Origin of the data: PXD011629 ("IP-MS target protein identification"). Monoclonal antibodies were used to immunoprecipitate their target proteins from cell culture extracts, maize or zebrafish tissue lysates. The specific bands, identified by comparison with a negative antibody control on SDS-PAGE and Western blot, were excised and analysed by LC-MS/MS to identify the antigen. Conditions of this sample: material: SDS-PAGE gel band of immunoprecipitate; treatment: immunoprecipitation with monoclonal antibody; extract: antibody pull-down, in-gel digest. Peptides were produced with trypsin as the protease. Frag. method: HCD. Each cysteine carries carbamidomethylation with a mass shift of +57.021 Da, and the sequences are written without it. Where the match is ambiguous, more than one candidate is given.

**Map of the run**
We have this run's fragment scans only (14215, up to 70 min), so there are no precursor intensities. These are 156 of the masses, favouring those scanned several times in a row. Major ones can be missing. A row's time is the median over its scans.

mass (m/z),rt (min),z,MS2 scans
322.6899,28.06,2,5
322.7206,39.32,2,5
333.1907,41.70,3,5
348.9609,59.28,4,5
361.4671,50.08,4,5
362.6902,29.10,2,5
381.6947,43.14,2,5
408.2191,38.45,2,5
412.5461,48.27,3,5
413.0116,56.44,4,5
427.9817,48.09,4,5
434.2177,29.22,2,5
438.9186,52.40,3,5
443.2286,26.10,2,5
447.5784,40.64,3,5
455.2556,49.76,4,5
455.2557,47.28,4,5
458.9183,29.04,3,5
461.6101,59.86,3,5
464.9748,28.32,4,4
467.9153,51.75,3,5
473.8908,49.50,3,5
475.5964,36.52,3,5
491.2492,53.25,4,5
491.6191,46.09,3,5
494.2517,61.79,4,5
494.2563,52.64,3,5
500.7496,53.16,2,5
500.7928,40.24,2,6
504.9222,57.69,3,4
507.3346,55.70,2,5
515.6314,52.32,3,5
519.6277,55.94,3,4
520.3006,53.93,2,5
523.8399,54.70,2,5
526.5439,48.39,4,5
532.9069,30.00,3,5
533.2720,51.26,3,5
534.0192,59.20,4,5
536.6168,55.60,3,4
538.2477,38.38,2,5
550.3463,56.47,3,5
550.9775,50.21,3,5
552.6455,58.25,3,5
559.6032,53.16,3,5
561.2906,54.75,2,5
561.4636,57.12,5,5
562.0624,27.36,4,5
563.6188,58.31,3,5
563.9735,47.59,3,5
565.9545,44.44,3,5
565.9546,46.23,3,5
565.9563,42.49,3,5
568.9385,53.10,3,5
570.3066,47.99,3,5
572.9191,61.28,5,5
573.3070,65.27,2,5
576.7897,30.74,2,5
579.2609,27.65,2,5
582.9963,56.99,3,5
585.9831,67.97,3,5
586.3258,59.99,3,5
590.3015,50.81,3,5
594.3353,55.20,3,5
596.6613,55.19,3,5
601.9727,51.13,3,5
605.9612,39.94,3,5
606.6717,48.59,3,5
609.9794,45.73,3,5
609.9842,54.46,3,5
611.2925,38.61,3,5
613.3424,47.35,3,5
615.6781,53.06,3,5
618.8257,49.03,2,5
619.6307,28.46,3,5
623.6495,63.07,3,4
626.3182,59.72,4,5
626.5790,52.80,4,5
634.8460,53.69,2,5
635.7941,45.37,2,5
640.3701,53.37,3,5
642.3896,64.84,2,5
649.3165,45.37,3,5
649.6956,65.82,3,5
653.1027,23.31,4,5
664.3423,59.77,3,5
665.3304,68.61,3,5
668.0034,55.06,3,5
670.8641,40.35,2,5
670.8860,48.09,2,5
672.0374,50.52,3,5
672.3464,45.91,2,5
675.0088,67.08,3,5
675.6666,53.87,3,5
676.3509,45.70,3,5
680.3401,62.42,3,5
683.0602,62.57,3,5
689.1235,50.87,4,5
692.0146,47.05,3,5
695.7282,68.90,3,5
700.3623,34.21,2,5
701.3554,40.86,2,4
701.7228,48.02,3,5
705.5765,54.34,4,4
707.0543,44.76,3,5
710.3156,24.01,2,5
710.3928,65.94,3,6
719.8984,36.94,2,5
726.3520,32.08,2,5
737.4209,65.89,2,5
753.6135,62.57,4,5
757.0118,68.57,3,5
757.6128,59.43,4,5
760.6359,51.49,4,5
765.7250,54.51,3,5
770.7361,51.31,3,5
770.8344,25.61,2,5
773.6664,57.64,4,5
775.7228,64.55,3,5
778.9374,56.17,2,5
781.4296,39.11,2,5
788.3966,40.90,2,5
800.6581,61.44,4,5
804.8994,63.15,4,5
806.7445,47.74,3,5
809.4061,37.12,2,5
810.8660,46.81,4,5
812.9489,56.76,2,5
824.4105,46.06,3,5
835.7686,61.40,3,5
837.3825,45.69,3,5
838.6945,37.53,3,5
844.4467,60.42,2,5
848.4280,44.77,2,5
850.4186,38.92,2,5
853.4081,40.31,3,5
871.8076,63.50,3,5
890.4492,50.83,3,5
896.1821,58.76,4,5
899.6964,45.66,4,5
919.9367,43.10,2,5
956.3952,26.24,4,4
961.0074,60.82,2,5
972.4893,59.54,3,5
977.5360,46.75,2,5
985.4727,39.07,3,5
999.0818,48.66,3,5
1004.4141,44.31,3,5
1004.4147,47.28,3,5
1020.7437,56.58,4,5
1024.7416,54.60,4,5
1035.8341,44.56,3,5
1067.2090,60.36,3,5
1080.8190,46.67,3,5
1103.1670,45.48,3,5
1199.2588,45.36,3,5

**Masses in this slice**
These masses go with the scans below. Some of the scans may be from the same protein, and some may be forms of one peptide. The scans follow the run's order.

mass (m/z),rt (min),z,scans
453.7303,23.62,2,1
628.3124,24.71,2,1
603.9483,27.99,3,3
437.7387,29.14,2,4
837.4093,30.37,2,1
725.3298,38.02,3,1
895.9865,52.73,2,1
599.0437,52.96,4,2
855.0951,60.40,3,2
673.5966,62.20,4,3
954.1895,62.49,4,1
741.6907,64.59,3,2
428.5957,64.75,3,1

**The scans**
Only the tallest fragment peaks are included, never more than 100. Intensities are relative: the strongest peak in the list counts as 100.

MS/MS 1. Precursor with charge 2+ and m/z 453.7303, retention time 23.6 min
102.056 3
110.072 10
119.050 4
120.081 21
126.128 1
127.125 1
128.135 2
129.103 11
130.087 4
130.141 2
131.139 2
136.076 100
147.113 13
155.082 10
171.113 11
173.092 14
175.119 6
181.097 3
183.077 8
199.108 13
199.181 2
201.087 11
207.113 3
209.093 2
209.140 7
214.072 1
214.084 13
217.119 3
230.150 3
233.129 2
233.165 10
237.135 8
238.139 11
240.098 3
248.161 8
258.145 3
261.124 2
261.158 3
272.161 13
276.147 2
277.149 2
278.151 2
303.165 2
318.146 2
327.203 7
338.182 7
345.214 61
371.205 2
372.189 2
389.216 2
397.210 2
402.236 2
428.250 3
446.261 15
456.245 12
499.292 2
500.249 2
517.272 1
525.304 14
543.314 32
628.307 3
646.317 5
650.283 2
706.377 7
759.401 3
Fragment assignments:
y1 +K: 147.113
y2 +T: 248.161
y3 +P: 345.214
y4 +T: 446.261
y5 +P: 543.314
y5^2: 272.161
y6 +Y: 706.377
b2 +EA: 201.087
y1-H2O: 129.103
y1-NH3: 130.087
y2-H2O: 230.150
y3-H2O: 327.203
y4-H2O: 428.250
y5-H2O: 525.304
y7-H2O: 759.401
b2-H2O: 183.077
a1: 102.056
a2: 173.092
int(PT-CO): 171.113
int(PT-H2O): 181.097
int(PT): 199.108
int(YP-CO): 233.129
int(YP): 261.124
int(PTPT): 397.210
imm(Y): 136.076
Ranking:
#1 EAYPTPTK, probability 0.99

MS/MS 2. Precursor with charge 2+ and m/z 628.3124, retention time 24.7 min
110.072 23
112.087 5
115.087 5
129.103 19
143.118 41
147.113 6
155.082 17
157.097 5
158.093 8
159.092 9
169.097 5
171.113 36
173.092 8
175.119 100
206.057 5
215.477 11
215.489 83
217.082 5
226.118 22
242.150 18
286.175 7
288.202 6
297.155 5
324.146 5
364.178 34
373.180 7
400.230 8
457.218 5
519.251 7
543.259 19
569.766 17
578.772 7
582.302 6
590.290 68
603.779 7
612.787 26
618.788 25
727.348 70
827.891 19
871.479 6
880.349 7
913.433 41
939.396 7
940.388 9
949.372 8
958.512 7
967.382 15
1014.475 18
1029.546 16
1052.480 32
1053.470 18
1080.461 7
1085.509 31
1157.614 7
Fragment assignments:
y1 +R: 175.119
y4 +NTE: 519.251
y5 +A: 590.290
y6 +H: 727.348
y6^2: 364.178
y7 +W: 913.433
y7^2: 457.218
y8 +T: 1014.475
y9 +A: 1085.509
y9^2: 543.259
b2 +AV: 171.113
b3 +A: 242.150
y1-NH3: 158.093
a2: 143.118
int(AT-H2O): 155.082
int(AT): 173.092
int(WH): 324.146
imm(H): 110.072
imm(R-NH3): 112.087
imm(W): 159.092
Ranking:
#1 AVATWHANTER, probability 0.99

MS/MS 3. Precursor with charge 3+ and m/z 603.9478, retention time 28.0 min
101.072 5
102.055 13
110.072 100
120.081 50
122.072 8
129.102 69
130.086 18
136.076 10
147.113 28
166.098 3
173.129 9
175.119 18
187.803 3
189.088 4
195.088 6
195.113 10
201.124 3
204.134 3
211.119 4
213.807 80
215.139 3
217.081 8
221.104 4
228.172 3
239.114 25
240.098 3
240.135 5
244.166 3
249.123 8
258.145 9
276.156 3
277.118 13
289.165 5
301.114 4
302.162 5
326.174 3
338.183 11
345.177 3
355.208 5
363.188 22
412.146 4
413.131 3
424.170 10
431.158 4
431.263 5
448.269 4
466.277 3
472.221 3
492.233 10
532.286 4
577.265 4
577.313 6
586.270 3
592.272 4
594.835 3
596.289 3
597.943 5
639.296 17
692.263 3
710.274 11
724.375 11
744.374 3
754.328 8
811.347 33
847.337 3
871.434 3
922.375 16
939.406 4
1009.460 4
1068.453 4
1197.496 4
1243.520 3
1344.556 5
Fragment assignments:
y1 +K: 147.113
y2 +E: 276.156
y3 +S: 363.188
y4 +E: 492.233
y5 +F: 639.296
y6 +D: 754.328
y7 +G: 811.347
y8 +Q: 939.406
y9 +E: 1068.453
y10 +E: 1197.496
y11 +F: 1344.556
b2 +HT: 239.114
b3 +V: 338.183
b4 +K: 466.277
b7 +FEE: 871.434
b10^2 +QGD: 586.270
y1-H2O: 129.102
y1-NH3: 130.086
y2-H2O: 258.145
y3-H2O: 345.177
y8-NH3: 922.375
b2-H2O: 221.104
b4-H2O: 448.269
b6-H2O: 724.375
b10-H2O^2: 577.265
a2: 211.119
precursor-H2O^3: 597.943
int(TV-CO): 173.129
int(ES-CO): 189.088
int(TV): 201.124
int(ES): 217.081
int(VK): 228.172
int(FE-CO): 249.123
int(FE): 277.118
int(QGD): 301.114
imm(Q): 101.072
imm(E): 102.055
imm(H): 110.072
imm(F): 120.081
Ranking:
#1 HTVKFEEQGDFESEK, probability 0.99

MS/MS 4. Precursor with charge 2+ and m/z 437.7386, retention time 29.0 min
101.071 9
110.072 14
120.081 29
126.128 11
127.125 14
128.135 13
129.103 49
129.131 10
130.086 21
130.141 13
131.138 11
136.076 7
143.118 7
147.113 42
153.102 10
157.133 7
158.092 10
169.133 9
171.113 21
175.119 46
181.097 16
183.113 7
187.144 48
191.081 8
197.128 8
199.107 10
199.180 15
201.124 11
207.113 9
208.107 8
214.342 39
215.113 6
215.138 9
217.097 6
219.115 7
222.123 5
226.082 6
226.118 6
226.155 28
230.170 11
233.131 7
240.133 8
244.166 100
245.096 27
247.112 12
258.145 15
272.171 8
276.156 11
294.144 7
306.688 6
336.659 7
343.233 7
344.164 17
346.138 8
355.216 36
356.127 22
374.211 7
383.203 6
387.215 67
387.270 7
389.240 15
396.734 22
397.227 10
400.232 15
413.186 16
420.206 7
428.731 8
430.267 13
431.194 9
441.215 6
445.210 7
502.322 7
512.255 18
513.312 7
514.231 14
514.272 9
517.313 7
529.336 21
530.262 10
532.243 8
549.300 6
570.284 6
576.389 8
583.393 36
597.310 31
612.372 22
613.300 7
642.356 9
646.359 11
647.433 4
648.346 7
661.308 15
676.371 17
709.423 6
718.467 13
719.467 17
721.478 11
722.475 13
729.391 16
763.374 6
Fragment assignments:
y1 +K: 147.113
y2 +P: 244.166
y3 +V: 343.233
y4 +S: 430.267
y5 +V: 529.336
y6 +M[+15.9949]: 676.371
y7^2 +P: 387.215
b2 +TP: 199.107
b3 +M[+15.9949]: 346.138
b4 +V: 445.210
b5 +S: 532.243
y1-H2O: 129.103
y1-NH3: 130.086
y2-H2O: 226.155
y6-CH4SO: 612.372
y7-CH4SO: 709.423
y7-CH4SO^2: 355.216
b2-H2O: 181.097
b5-H2O: 514.231
b6-H2O: 613.300
a2: 171.113
precursor-H2O^2: 428.731
int(PM[+15.9949]V): 344.164
int(PM[+15.9949]VS): 431.194
int(PM[+15.9949]VSV): 530.262
Ranking:
#1 TPM[+15.9949]VSVPK, probability 0.99
Likely interfering peptide: FSEIPQR (2+, m/z 438.73): y1 175.119, y3 400.232, y4 513.312, y5 642.356, y6 729.391

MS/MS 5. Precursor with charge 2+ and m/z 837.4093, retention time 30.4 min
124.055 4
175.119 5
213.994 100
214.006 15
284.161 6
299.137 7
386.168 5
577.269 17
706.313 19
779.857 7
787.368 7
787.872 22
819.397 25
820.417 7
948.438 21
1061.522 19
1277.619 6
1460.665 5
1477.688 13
Fragment assignments:
y1 +R: 175.119
y6: 577.269
y7 +E: 706.313
y8 +I: 819.397
y9 +E: 948.438
y10 +L: 1061.522
y14: 1477.688
y15^2 +P: 787.872
b3 +VPS: 284.161
y14-NH3: 1460.665
int(PSN): 299.137
int(PSNS): 386.168
Ranking:
#1 VPSNSQLEIEGNSSGR, probability 0.99

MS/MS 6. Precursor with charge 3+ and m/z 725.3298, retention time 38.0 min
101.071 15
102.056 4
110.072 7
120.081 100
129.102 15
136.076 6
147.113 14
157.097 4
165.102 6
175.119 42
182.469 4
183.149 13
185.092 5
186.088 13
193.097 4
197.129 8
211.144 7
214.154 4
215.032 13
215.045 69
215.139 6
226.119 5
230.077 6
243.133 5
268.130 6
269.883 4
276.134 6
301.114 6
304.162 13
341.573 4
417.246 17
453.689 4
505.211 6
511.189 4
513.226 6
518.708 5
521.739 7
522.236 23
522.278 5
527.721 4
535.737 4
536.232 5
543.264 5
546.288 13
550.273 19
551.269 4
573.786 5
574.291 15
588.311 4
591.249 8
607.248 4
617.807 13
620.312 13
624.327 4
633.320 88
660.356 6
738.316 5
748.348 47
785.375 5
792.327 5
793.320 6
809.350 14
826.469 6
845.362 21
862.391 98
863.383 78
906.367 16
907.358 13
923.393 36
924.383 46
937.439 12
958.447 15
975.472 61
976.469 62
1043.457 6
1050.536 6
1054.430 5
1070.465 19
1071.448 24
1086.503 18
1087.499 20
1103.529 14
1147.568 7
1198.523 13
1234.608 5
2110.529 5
Fragment assignments:
y1 +R: 175.119
y2 +E: 304.162
y3 +I: 417.246
y4 +E: 546.288
y5 +S: 633.320
y6 +D: 748.348
y7 +N: 862.391
y8 +L: 975.472
y9 +Q: 1103.529
y16^2: 937.439
b2 +AN: 186.088
b3 +N[+0.9840]: 301.114
b5^2 +LH: 276.134
b9: 924.383
b10 +F: 1071.448
b10^2: 536.232
y7-NH3: 845.362
y8-NH3: 958.447
y9-NH3: 1086.503
y9-H2O^2: 543.264
y18-NH3^2: 1043.457
b8-H2O: 792.327
b8-NH3: 793.320
b9-H2O: 906.367
b9-NH3: 907.358
b9-H2O^2: 453.689
b10-NH3: 1054.430
b10-NH3^2: 527.721
b11-H2O^2: 591.249
precursor^2: 1087.499
int(EI-CO): 215.139
int(NN[+0.9840]): 230.077
int(EI): 243.133
imm(Q): 101.071
imm(E): 102.056
imm(H): 110.072
imm(F): 120.081
y8 iso1: 976.469
Ranking:
#1 ANN[+0.9840]LHSGDNFQLNDSEIER, probability 0.60
#2 ANNLHSGDNFQLNDSEIER picked at isotope +1, probability 0.20
#3 ANNLHSGDN[+0.9840]FQLNDSEIER, probability 0.10

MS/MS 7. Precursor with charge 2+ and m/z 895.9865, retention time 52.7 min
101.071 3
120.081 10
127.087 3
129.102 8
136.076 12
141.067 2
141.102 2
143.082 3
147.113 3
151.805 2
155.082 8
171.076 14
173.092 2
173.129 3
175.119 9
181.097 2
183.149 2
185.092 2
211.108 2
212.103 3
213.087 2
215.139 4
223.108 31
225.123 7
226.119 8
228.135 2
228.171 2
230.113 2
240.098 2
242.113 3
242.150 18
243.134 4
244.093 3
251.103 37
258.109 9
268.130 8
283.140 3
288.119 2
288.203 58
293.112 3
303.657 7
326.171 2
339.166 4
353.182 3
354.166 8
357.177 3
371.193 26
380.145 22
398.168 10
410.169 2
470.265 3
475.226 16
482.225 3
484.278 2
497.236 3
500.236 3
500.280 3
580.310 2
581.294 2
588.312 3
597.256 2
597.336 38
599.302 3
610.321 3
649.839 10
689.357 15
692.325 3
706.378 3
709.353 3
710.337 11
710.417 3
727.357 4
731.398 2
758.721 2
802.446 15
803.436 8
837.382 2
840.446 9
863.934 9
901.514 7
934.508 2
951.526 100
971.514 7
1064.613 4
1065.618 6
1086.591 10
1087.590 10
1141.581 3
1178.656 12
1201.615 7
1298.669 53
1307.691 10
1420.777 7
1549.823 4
Fragment assignments:
y1 +R: 175.119
y2 +L: 288.203
y4 +PD: 500.280
y5 +P: 597.336
y6 +L: 710.417
y9 +PGS: 951.526
y10 +L: 1064.613
y11 +N: 1178.656
y12 +E: 1307.691
y13 +L: 1420.777
y14 +E: 1549.823
b2 +IQ: 242.150
b3 +E: 371.193
b4 +L: 484.278
b6 +EN: 727.357
b7 +L: 840.446
y5-NH3: 580.310
y9-NH3: 934.508
b2-NH3: 225.123
b3-H2O: 353.182
b3-NH3: 354.166
b6-H2O: 709.353
b6-NH3: 710.337
int(PG-CO): 127.087
int(PG): 155.082
int(PD-CO): 185.092
int(PD): 213.087
int(EL-CO): 215.139
int(NL): 228.135
int(QE-CO): 230.113
int(QE-H2O): 240.098
int(PGS): 242.113
int(EL): 243.134
int(EN): 244.093
int(QE): 258.109
int(PDL): 326.171
int(LEN-H2O): 339.166
int(LEN): 357.177
int(LENL): 470.265
int(QELE): 500.236
imm(Q): 101.071
Ranking:
#1 IQELENLPGSLPPDLR, probability 0.99

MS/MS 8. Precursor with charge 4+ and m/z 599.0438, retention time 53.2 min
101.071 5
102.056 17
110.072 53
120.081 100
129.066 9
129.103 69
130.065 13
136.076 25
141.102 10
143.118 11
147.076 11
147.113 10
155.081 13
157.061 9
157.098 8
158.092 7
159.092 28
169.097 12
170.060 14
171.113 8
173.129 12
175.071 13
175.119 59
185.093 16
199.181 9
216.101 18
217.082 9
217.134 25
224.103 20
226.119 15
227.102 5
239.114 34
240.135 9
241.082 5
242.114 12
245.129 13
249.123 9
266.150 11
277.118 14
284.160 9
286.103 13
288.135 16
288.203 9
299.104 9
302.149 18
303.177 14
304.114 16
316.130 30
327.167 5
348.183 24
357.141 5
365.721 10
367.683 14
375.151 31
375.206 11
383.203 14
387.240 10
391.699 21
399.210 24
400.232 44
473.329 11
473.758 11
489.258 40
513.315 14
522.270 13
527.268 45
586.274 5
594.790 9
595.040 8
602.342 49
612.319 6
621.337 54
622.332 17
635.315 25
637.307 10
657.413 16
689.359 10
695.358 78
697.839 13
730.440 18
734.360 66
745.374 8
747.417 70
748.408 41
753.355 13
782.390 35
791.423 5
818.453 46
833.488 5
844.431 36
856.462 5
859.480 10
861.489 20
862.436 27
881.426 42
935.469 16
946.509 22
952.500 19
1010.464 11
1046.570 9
Compared with scan 3, this peptide measures about 583.32 Da heavier. The peaks in common include scan 3's b2 and b10^2. Moved by the same mass: scan 3's y1 to 730.440 (y5 here), y2 to 859.480 (y6 here), y3 to 946.509 (y7 here).
Fragment assignments:
y1 +R: 175.119
y2 +Q: 303.177
y3 +W: 489.258
y4 +L: 602.342
y5 +K: 730.440
y5^2: 365.721
y6 +E: 859.480
y7 +S: 946.509
y7^2: 473.758
y11^2: 697.839
b2 +HT: 239.114
b10^2: 586.274
y1-NH3: 158.092
y12-NH3^2: 753.355
precursor-NH3^4: 594.790
imm(Q): 101.071
imm(E): 102.056
imm(H): 110.072
imm(F): 120.081
imm(W): 159.092
precursor-NH3^4 iso1: 595.040
Ranking:
#1 HTVKFEEQGDFESEKLWQR, probability 0.99
Likely interfering peptide: SSEAIKESSKFPFGISPAQSHR (4+, m/z 598.31): b2 175.071, b3 304.114, b4 375.151, y3 399.210, y4 527.268, y6 695.358, b7 745.374, y7 782.390, y9 952.500

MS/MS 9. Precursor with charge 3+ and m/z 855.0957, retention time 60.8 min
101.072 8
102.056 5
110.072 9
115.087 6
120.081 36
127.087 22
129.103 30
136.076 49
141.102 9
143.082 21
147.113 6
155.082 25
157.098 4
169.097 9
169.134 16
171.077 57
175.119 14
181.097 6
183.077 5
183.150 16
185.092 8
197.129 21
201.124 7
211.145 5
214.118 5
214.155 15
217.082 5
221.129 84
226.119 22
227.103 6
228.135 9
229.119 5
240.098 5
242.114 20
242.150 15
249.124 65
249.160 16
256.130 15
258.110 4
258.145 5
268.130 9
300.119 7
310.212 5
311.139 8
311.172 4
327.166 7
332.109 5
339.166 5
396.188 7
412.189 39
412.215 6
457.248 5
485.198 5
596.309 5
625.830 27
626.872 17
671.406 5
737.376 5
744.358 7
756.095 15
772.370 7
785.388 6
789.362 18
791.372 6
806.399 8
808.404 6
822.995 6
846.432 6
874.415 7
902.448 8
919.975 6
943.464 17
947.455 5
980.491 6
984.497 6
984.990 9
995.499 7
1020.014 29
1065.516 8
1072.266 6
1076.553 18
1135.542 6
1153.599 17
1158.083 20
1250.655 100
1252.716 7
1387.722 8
Fragment assignments:
y1 +R: 175.119
y6: 785.388
y8 +SA: 943.464
y10 +PI: 1153.599
y11 +P: 1250.655
y11^2: 625.830
y12 +H: 1387.722
y14^2 +SH: 806.399
y16^2 +QV: 919.975
y17^2 +E: 984.497
y18^2 +A: 1020.014
y19^2 +I: 1076.553
y20^2 +Y: 1158.083
b2 +TF: 249.124
b3 +Y: 412.189
b5 +IA: 596.309
y4-H2O: 457.248
a2: 221.129
int(PI-CO): 183.150
int(IS): 201.124
int(PI): 211.145
int(QV): 228.135
int(EQ-H2O): 240.098
int(EQ): 258.110
int(FY): 311.139
imm(Q): 101.072
imm(E): 102.056
imm(H): 110.072
imm(F): 120.081
imm(Y): 136.076
Ranking:
#1 TFYIAEQVSHHPPISAFYVSNR, probability 0.99

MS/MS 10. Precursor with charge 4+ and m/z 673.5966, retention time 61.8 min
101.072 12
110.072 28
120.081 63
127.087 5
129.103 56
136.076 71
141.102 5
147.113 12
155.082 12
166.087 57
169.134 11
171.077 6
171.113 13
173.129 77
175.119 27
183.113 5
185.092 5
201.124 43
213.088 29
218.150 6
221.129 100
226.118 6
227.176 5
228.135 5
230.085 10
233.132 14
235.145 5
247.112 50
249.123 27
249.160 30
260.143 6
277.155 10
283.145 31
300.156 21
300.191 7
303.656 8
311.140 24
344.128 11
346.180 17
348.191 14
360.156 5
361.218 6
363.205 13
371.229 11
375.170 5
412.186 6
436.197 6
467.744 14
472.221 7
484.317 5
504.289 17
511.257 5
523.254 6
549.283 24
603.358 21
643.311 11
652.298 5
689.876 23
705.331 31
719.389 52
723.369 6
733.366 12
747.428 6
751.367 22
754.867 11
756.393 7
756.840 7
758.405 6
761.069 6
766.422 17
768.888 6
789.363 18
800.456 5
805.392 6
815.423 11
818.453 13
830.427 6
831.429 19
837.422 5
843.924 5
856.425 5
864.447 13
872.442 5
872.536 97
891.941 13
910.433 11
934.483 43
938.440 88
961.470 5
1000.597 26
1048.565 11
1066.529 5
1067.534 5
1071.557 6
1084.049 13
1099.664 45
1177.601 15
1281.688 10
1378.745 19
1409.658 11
Compared with scan 9, this peptide measures about 128.09 Da heavier. The peaks in common include that scan's b2 and b3. Moved by the same mass, divided by the ion's charge: scan 9's y8 to 1071.557 (y9 here), y10 to 1281.688 (y11 here), y11 to 1378.745 (y12 here), y11^2 to 689.876 (y12^2 here), y18^2 to 1084.049 (y19^2 here).
Fragment assignments:
y1 +K: 147.113
y4 +SNR: 504.289
y5 +V: 603.358
y6 +Y: 766.422
y9 +SAF: 1071.557
y11 +PI: 1281.688
y12 +P: 1378.745
y12^2: 689.876
y13^2 +H: 758.405
y19^2: 1084.049
b2 +TF: 249.123
b3 +Y: 412.186
y1-H2O: 129.103
a2: 221.129
int(YIA): 348.191
imm(Q): 101.072
imm(H): 110.072
imm(F): 120.081
imm(Y): 136.076
Ranking:
#1 TFYIAEQVSHHPPISAFYVSNRK, probability 0.99

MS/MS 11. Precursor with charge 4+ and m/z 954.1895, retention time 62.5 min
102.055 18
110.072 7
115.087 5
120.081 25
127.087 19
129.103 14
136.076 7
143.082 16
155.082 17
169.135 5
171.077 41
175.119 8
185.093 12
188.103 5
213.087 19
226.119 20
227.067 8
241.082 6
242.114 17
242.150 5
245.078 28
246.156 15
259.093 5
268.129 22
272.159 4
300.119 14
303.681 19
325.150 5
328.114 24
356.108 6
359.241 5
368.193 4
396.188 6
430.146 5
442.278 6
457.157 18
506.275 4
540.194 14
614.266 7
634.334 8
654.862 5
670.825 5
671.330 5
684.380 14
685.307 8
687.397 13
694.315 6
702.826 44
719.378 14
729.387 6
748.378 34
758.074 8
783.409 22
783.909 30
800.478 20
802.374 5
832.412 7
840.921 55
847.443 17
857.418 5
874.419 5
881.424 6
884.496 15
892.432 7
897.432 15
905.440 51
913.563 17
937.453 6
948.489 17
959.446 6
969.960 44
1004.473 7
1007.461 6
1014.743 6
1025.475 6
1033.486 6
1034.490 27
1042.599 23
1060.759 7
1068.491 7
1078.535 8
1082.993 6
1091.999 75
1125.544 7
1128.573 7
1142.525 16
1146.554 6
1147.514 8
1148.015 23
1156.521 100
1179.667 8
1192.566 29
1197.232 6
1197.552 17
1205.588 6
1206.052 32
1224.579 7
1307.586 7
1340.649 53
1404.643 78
Fragment assignments:
y1 +R: 175.119
y2 +A: 246.156
y3 +I: 359.241
b6: 687.397
b7 +I: 800.478
b8 +L: 913.563
b9 +E: 1042.599
b10 +H: 1179.667
b11^2 +E: 654.862
b12^2 +E: 719.378
b14^2 +EN: 840.921
b15^2 +E: 905.440
b16^2 +E: 969.960
b17^2 +E: 1034.490
b18^2 +D: 1091.999
b19^2 +E: 1156.521
b20^2 +V: 1206.052
b14-NH3^2: 832.412
b17-H2O^2: 1025.475
b18-H2O^2: 1082.993
b19-H2O^2: 1147.514
b19-NH3^2: 1148.015
b20-NH3^2: 1197.552
int(PD-CO): 185.093
int(PD): 213.087
int(ED-H2O): 227.067
int(EE-H2O): 241.082
int(LQ): 242.150
int(ED): 245.078
int(EE): 259.093
int(PDD): 328.114
int(PDDE): 457.157
imm(E): 102.055
imm(H): 110.072
imm(F): 120.081
Ranking:
#1 RAFLQAILEHEEENEEEDEVPDDETLN[+0.9840]QMIAR, probability 0.65
#2 RAFLQAILEHEEENEEEDEVPDDETLNQ[+0.9840]MIAR, probability 0.20
#3 RAFLQAILEHEEENEEEDEVPDDETLNQMIAR picked at isotope +1, probability 0.05
A deamidated peptide is hard to tell from a heavier isotope of the unmodified one.

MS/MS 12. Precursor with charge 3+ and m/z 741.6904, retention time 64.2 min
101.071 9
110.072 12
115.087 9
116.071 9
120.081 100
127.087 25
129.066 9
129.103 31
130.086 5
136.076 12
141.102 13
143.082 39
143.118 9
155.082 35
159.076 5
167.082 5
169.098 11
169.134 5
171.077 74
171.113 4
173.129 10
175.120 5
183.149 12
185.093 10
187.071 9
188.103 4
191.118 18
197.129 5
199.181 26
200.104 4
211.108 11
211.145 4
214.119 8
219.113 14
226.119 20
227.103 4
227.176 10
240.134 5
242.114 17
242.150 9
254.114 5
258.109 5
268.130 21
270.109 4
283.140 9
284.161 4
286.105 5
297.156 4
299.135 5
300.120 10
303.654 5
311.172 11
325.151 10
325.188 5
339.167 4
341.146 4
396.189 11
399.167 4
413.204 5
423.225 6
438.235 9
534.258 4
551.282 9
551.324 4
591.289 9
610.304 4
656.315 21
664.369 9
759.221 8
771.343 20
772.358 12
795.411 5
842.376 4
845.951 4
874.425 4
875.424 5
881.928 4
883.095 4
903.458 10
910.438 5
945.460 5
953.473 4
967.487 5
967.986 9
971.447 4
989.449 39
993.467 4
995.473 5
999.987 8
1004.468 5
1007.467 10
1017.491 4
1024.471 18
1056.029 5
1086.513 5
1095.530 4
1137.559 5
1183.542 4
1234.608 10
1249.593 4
Fragment assignments:
y3 +FEK: 423.225
y4 +Q: 551.282
y5 +I: 664.369
y6 +M: 795.411
y7 +D: 910.438
y8 +N: 1024.471
y9 +L: 1137.559
y10 +P: 1234.608
y15^2: 945.460
b2 +FA: 219.113
b5 +DTR: 591.289
b7 +PW: 874.425
b8 +D: 989.449
b9 +P: 1086.513
y1-H2O: 129.103
y1-NH3: 130.086
y4-NH3: 534.258
y8-NH3: 1007.467
b8-H2O: 971.447
b13-H2O^2: 771.343
a2: 191.118
int(PLN): 325.188
int(PWD): 399.167
imm(Q): 101.071
imm(F): 120.081
Ranking:
#1 FADTRPWDPLNDMIQFEK, probability 0.99

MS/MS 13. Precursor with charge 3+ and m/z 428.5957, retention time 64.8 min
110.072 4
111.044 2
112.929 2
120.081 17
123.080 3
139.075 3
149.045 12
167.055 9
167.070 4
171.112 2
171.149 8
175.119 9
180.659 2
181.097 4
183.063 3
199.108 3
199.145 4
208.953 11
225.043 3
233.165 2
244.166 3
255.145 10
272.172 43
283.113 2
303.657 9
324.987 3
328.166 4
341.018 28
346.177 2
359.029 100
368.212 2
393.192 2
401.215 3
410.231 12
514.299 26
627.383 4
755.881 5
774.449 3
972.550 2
Fragment assignments:
y1 +R: 175.119
y2 +P: 272.172
y3 +E: 401.215
y4 +L: 514.299
y5 +I: 627.383
y6 +F: 774.449
y8 +PT: 972.550
b2 +VV: 199.145
y2-NH3: 255.145
a2: 171.149
int(PTF-H2O): 328.166
int(PTF): 346.177
imm(F): 120.081
Ranking:
#1 VVLPTFILEPR, probability 0.99

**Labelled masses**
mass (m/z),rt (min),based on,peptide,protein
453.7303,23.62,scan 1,EAYPTPTK,OSBPL8
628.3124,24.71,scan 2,AVATWHANTER,SMARCA2
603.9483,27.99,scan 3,HTVKFEEQGDFESEK,OSBPL8
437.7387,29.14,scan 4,TPM[+15.9949]VSVPK,OSBPL8
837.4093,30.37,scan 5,VPSNSQLEIEGNSSGR,SMARCA2
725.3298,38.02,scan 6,ANN[+0.9840]LHSGDNFQLNDSEIER (modification uncertain),OSBPL8
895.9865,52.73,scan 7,IQELENLPGSLPPDLR,SMARCA2
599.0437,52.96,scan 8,HTVKFEEQGDFESEKLWQR,OSBPL8
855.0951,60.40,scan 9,TFYIAEQVSHHPPISAFYVSNR,OSBPL8
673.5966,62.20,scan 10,TFYIAEQVSHHPPISAFYVSNRK,OSBPL8
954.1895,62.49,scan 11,RAFLQAILEHEEENEEEDEVPDDETLN[+0.9840]QMIAR (uncertain),SMARCA2
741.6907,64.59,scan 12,FADTRPWDPLNDMIQFEK,OSBPL8
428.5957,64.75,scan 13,VVLPTFILEPR,OSBPL8

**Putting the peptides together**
- Scans 1, 3, 4, 6, 8, 9, 10, 12 and 13: 9 peptides of Oxysterol-binding protein-related protein 8 (OSBPL8, Q9BZF1, Homo sapiens). These scans cover residues 50-57, 300-318, 423-433, 505-527, 671-689, 745-762 and 774-781 of its 889 residues.
- Scans 2, 5, 7 and 11: 4 peptides of SWI/SNF-related matrix-associated actin-dependent regulator of chromatin subfamily A member 2 (SMARCA2, P51531, Homo sapiens). These scans cover residues 358-373, 479-489, 1214-1245 and 1406-1421 of its 1590 residues.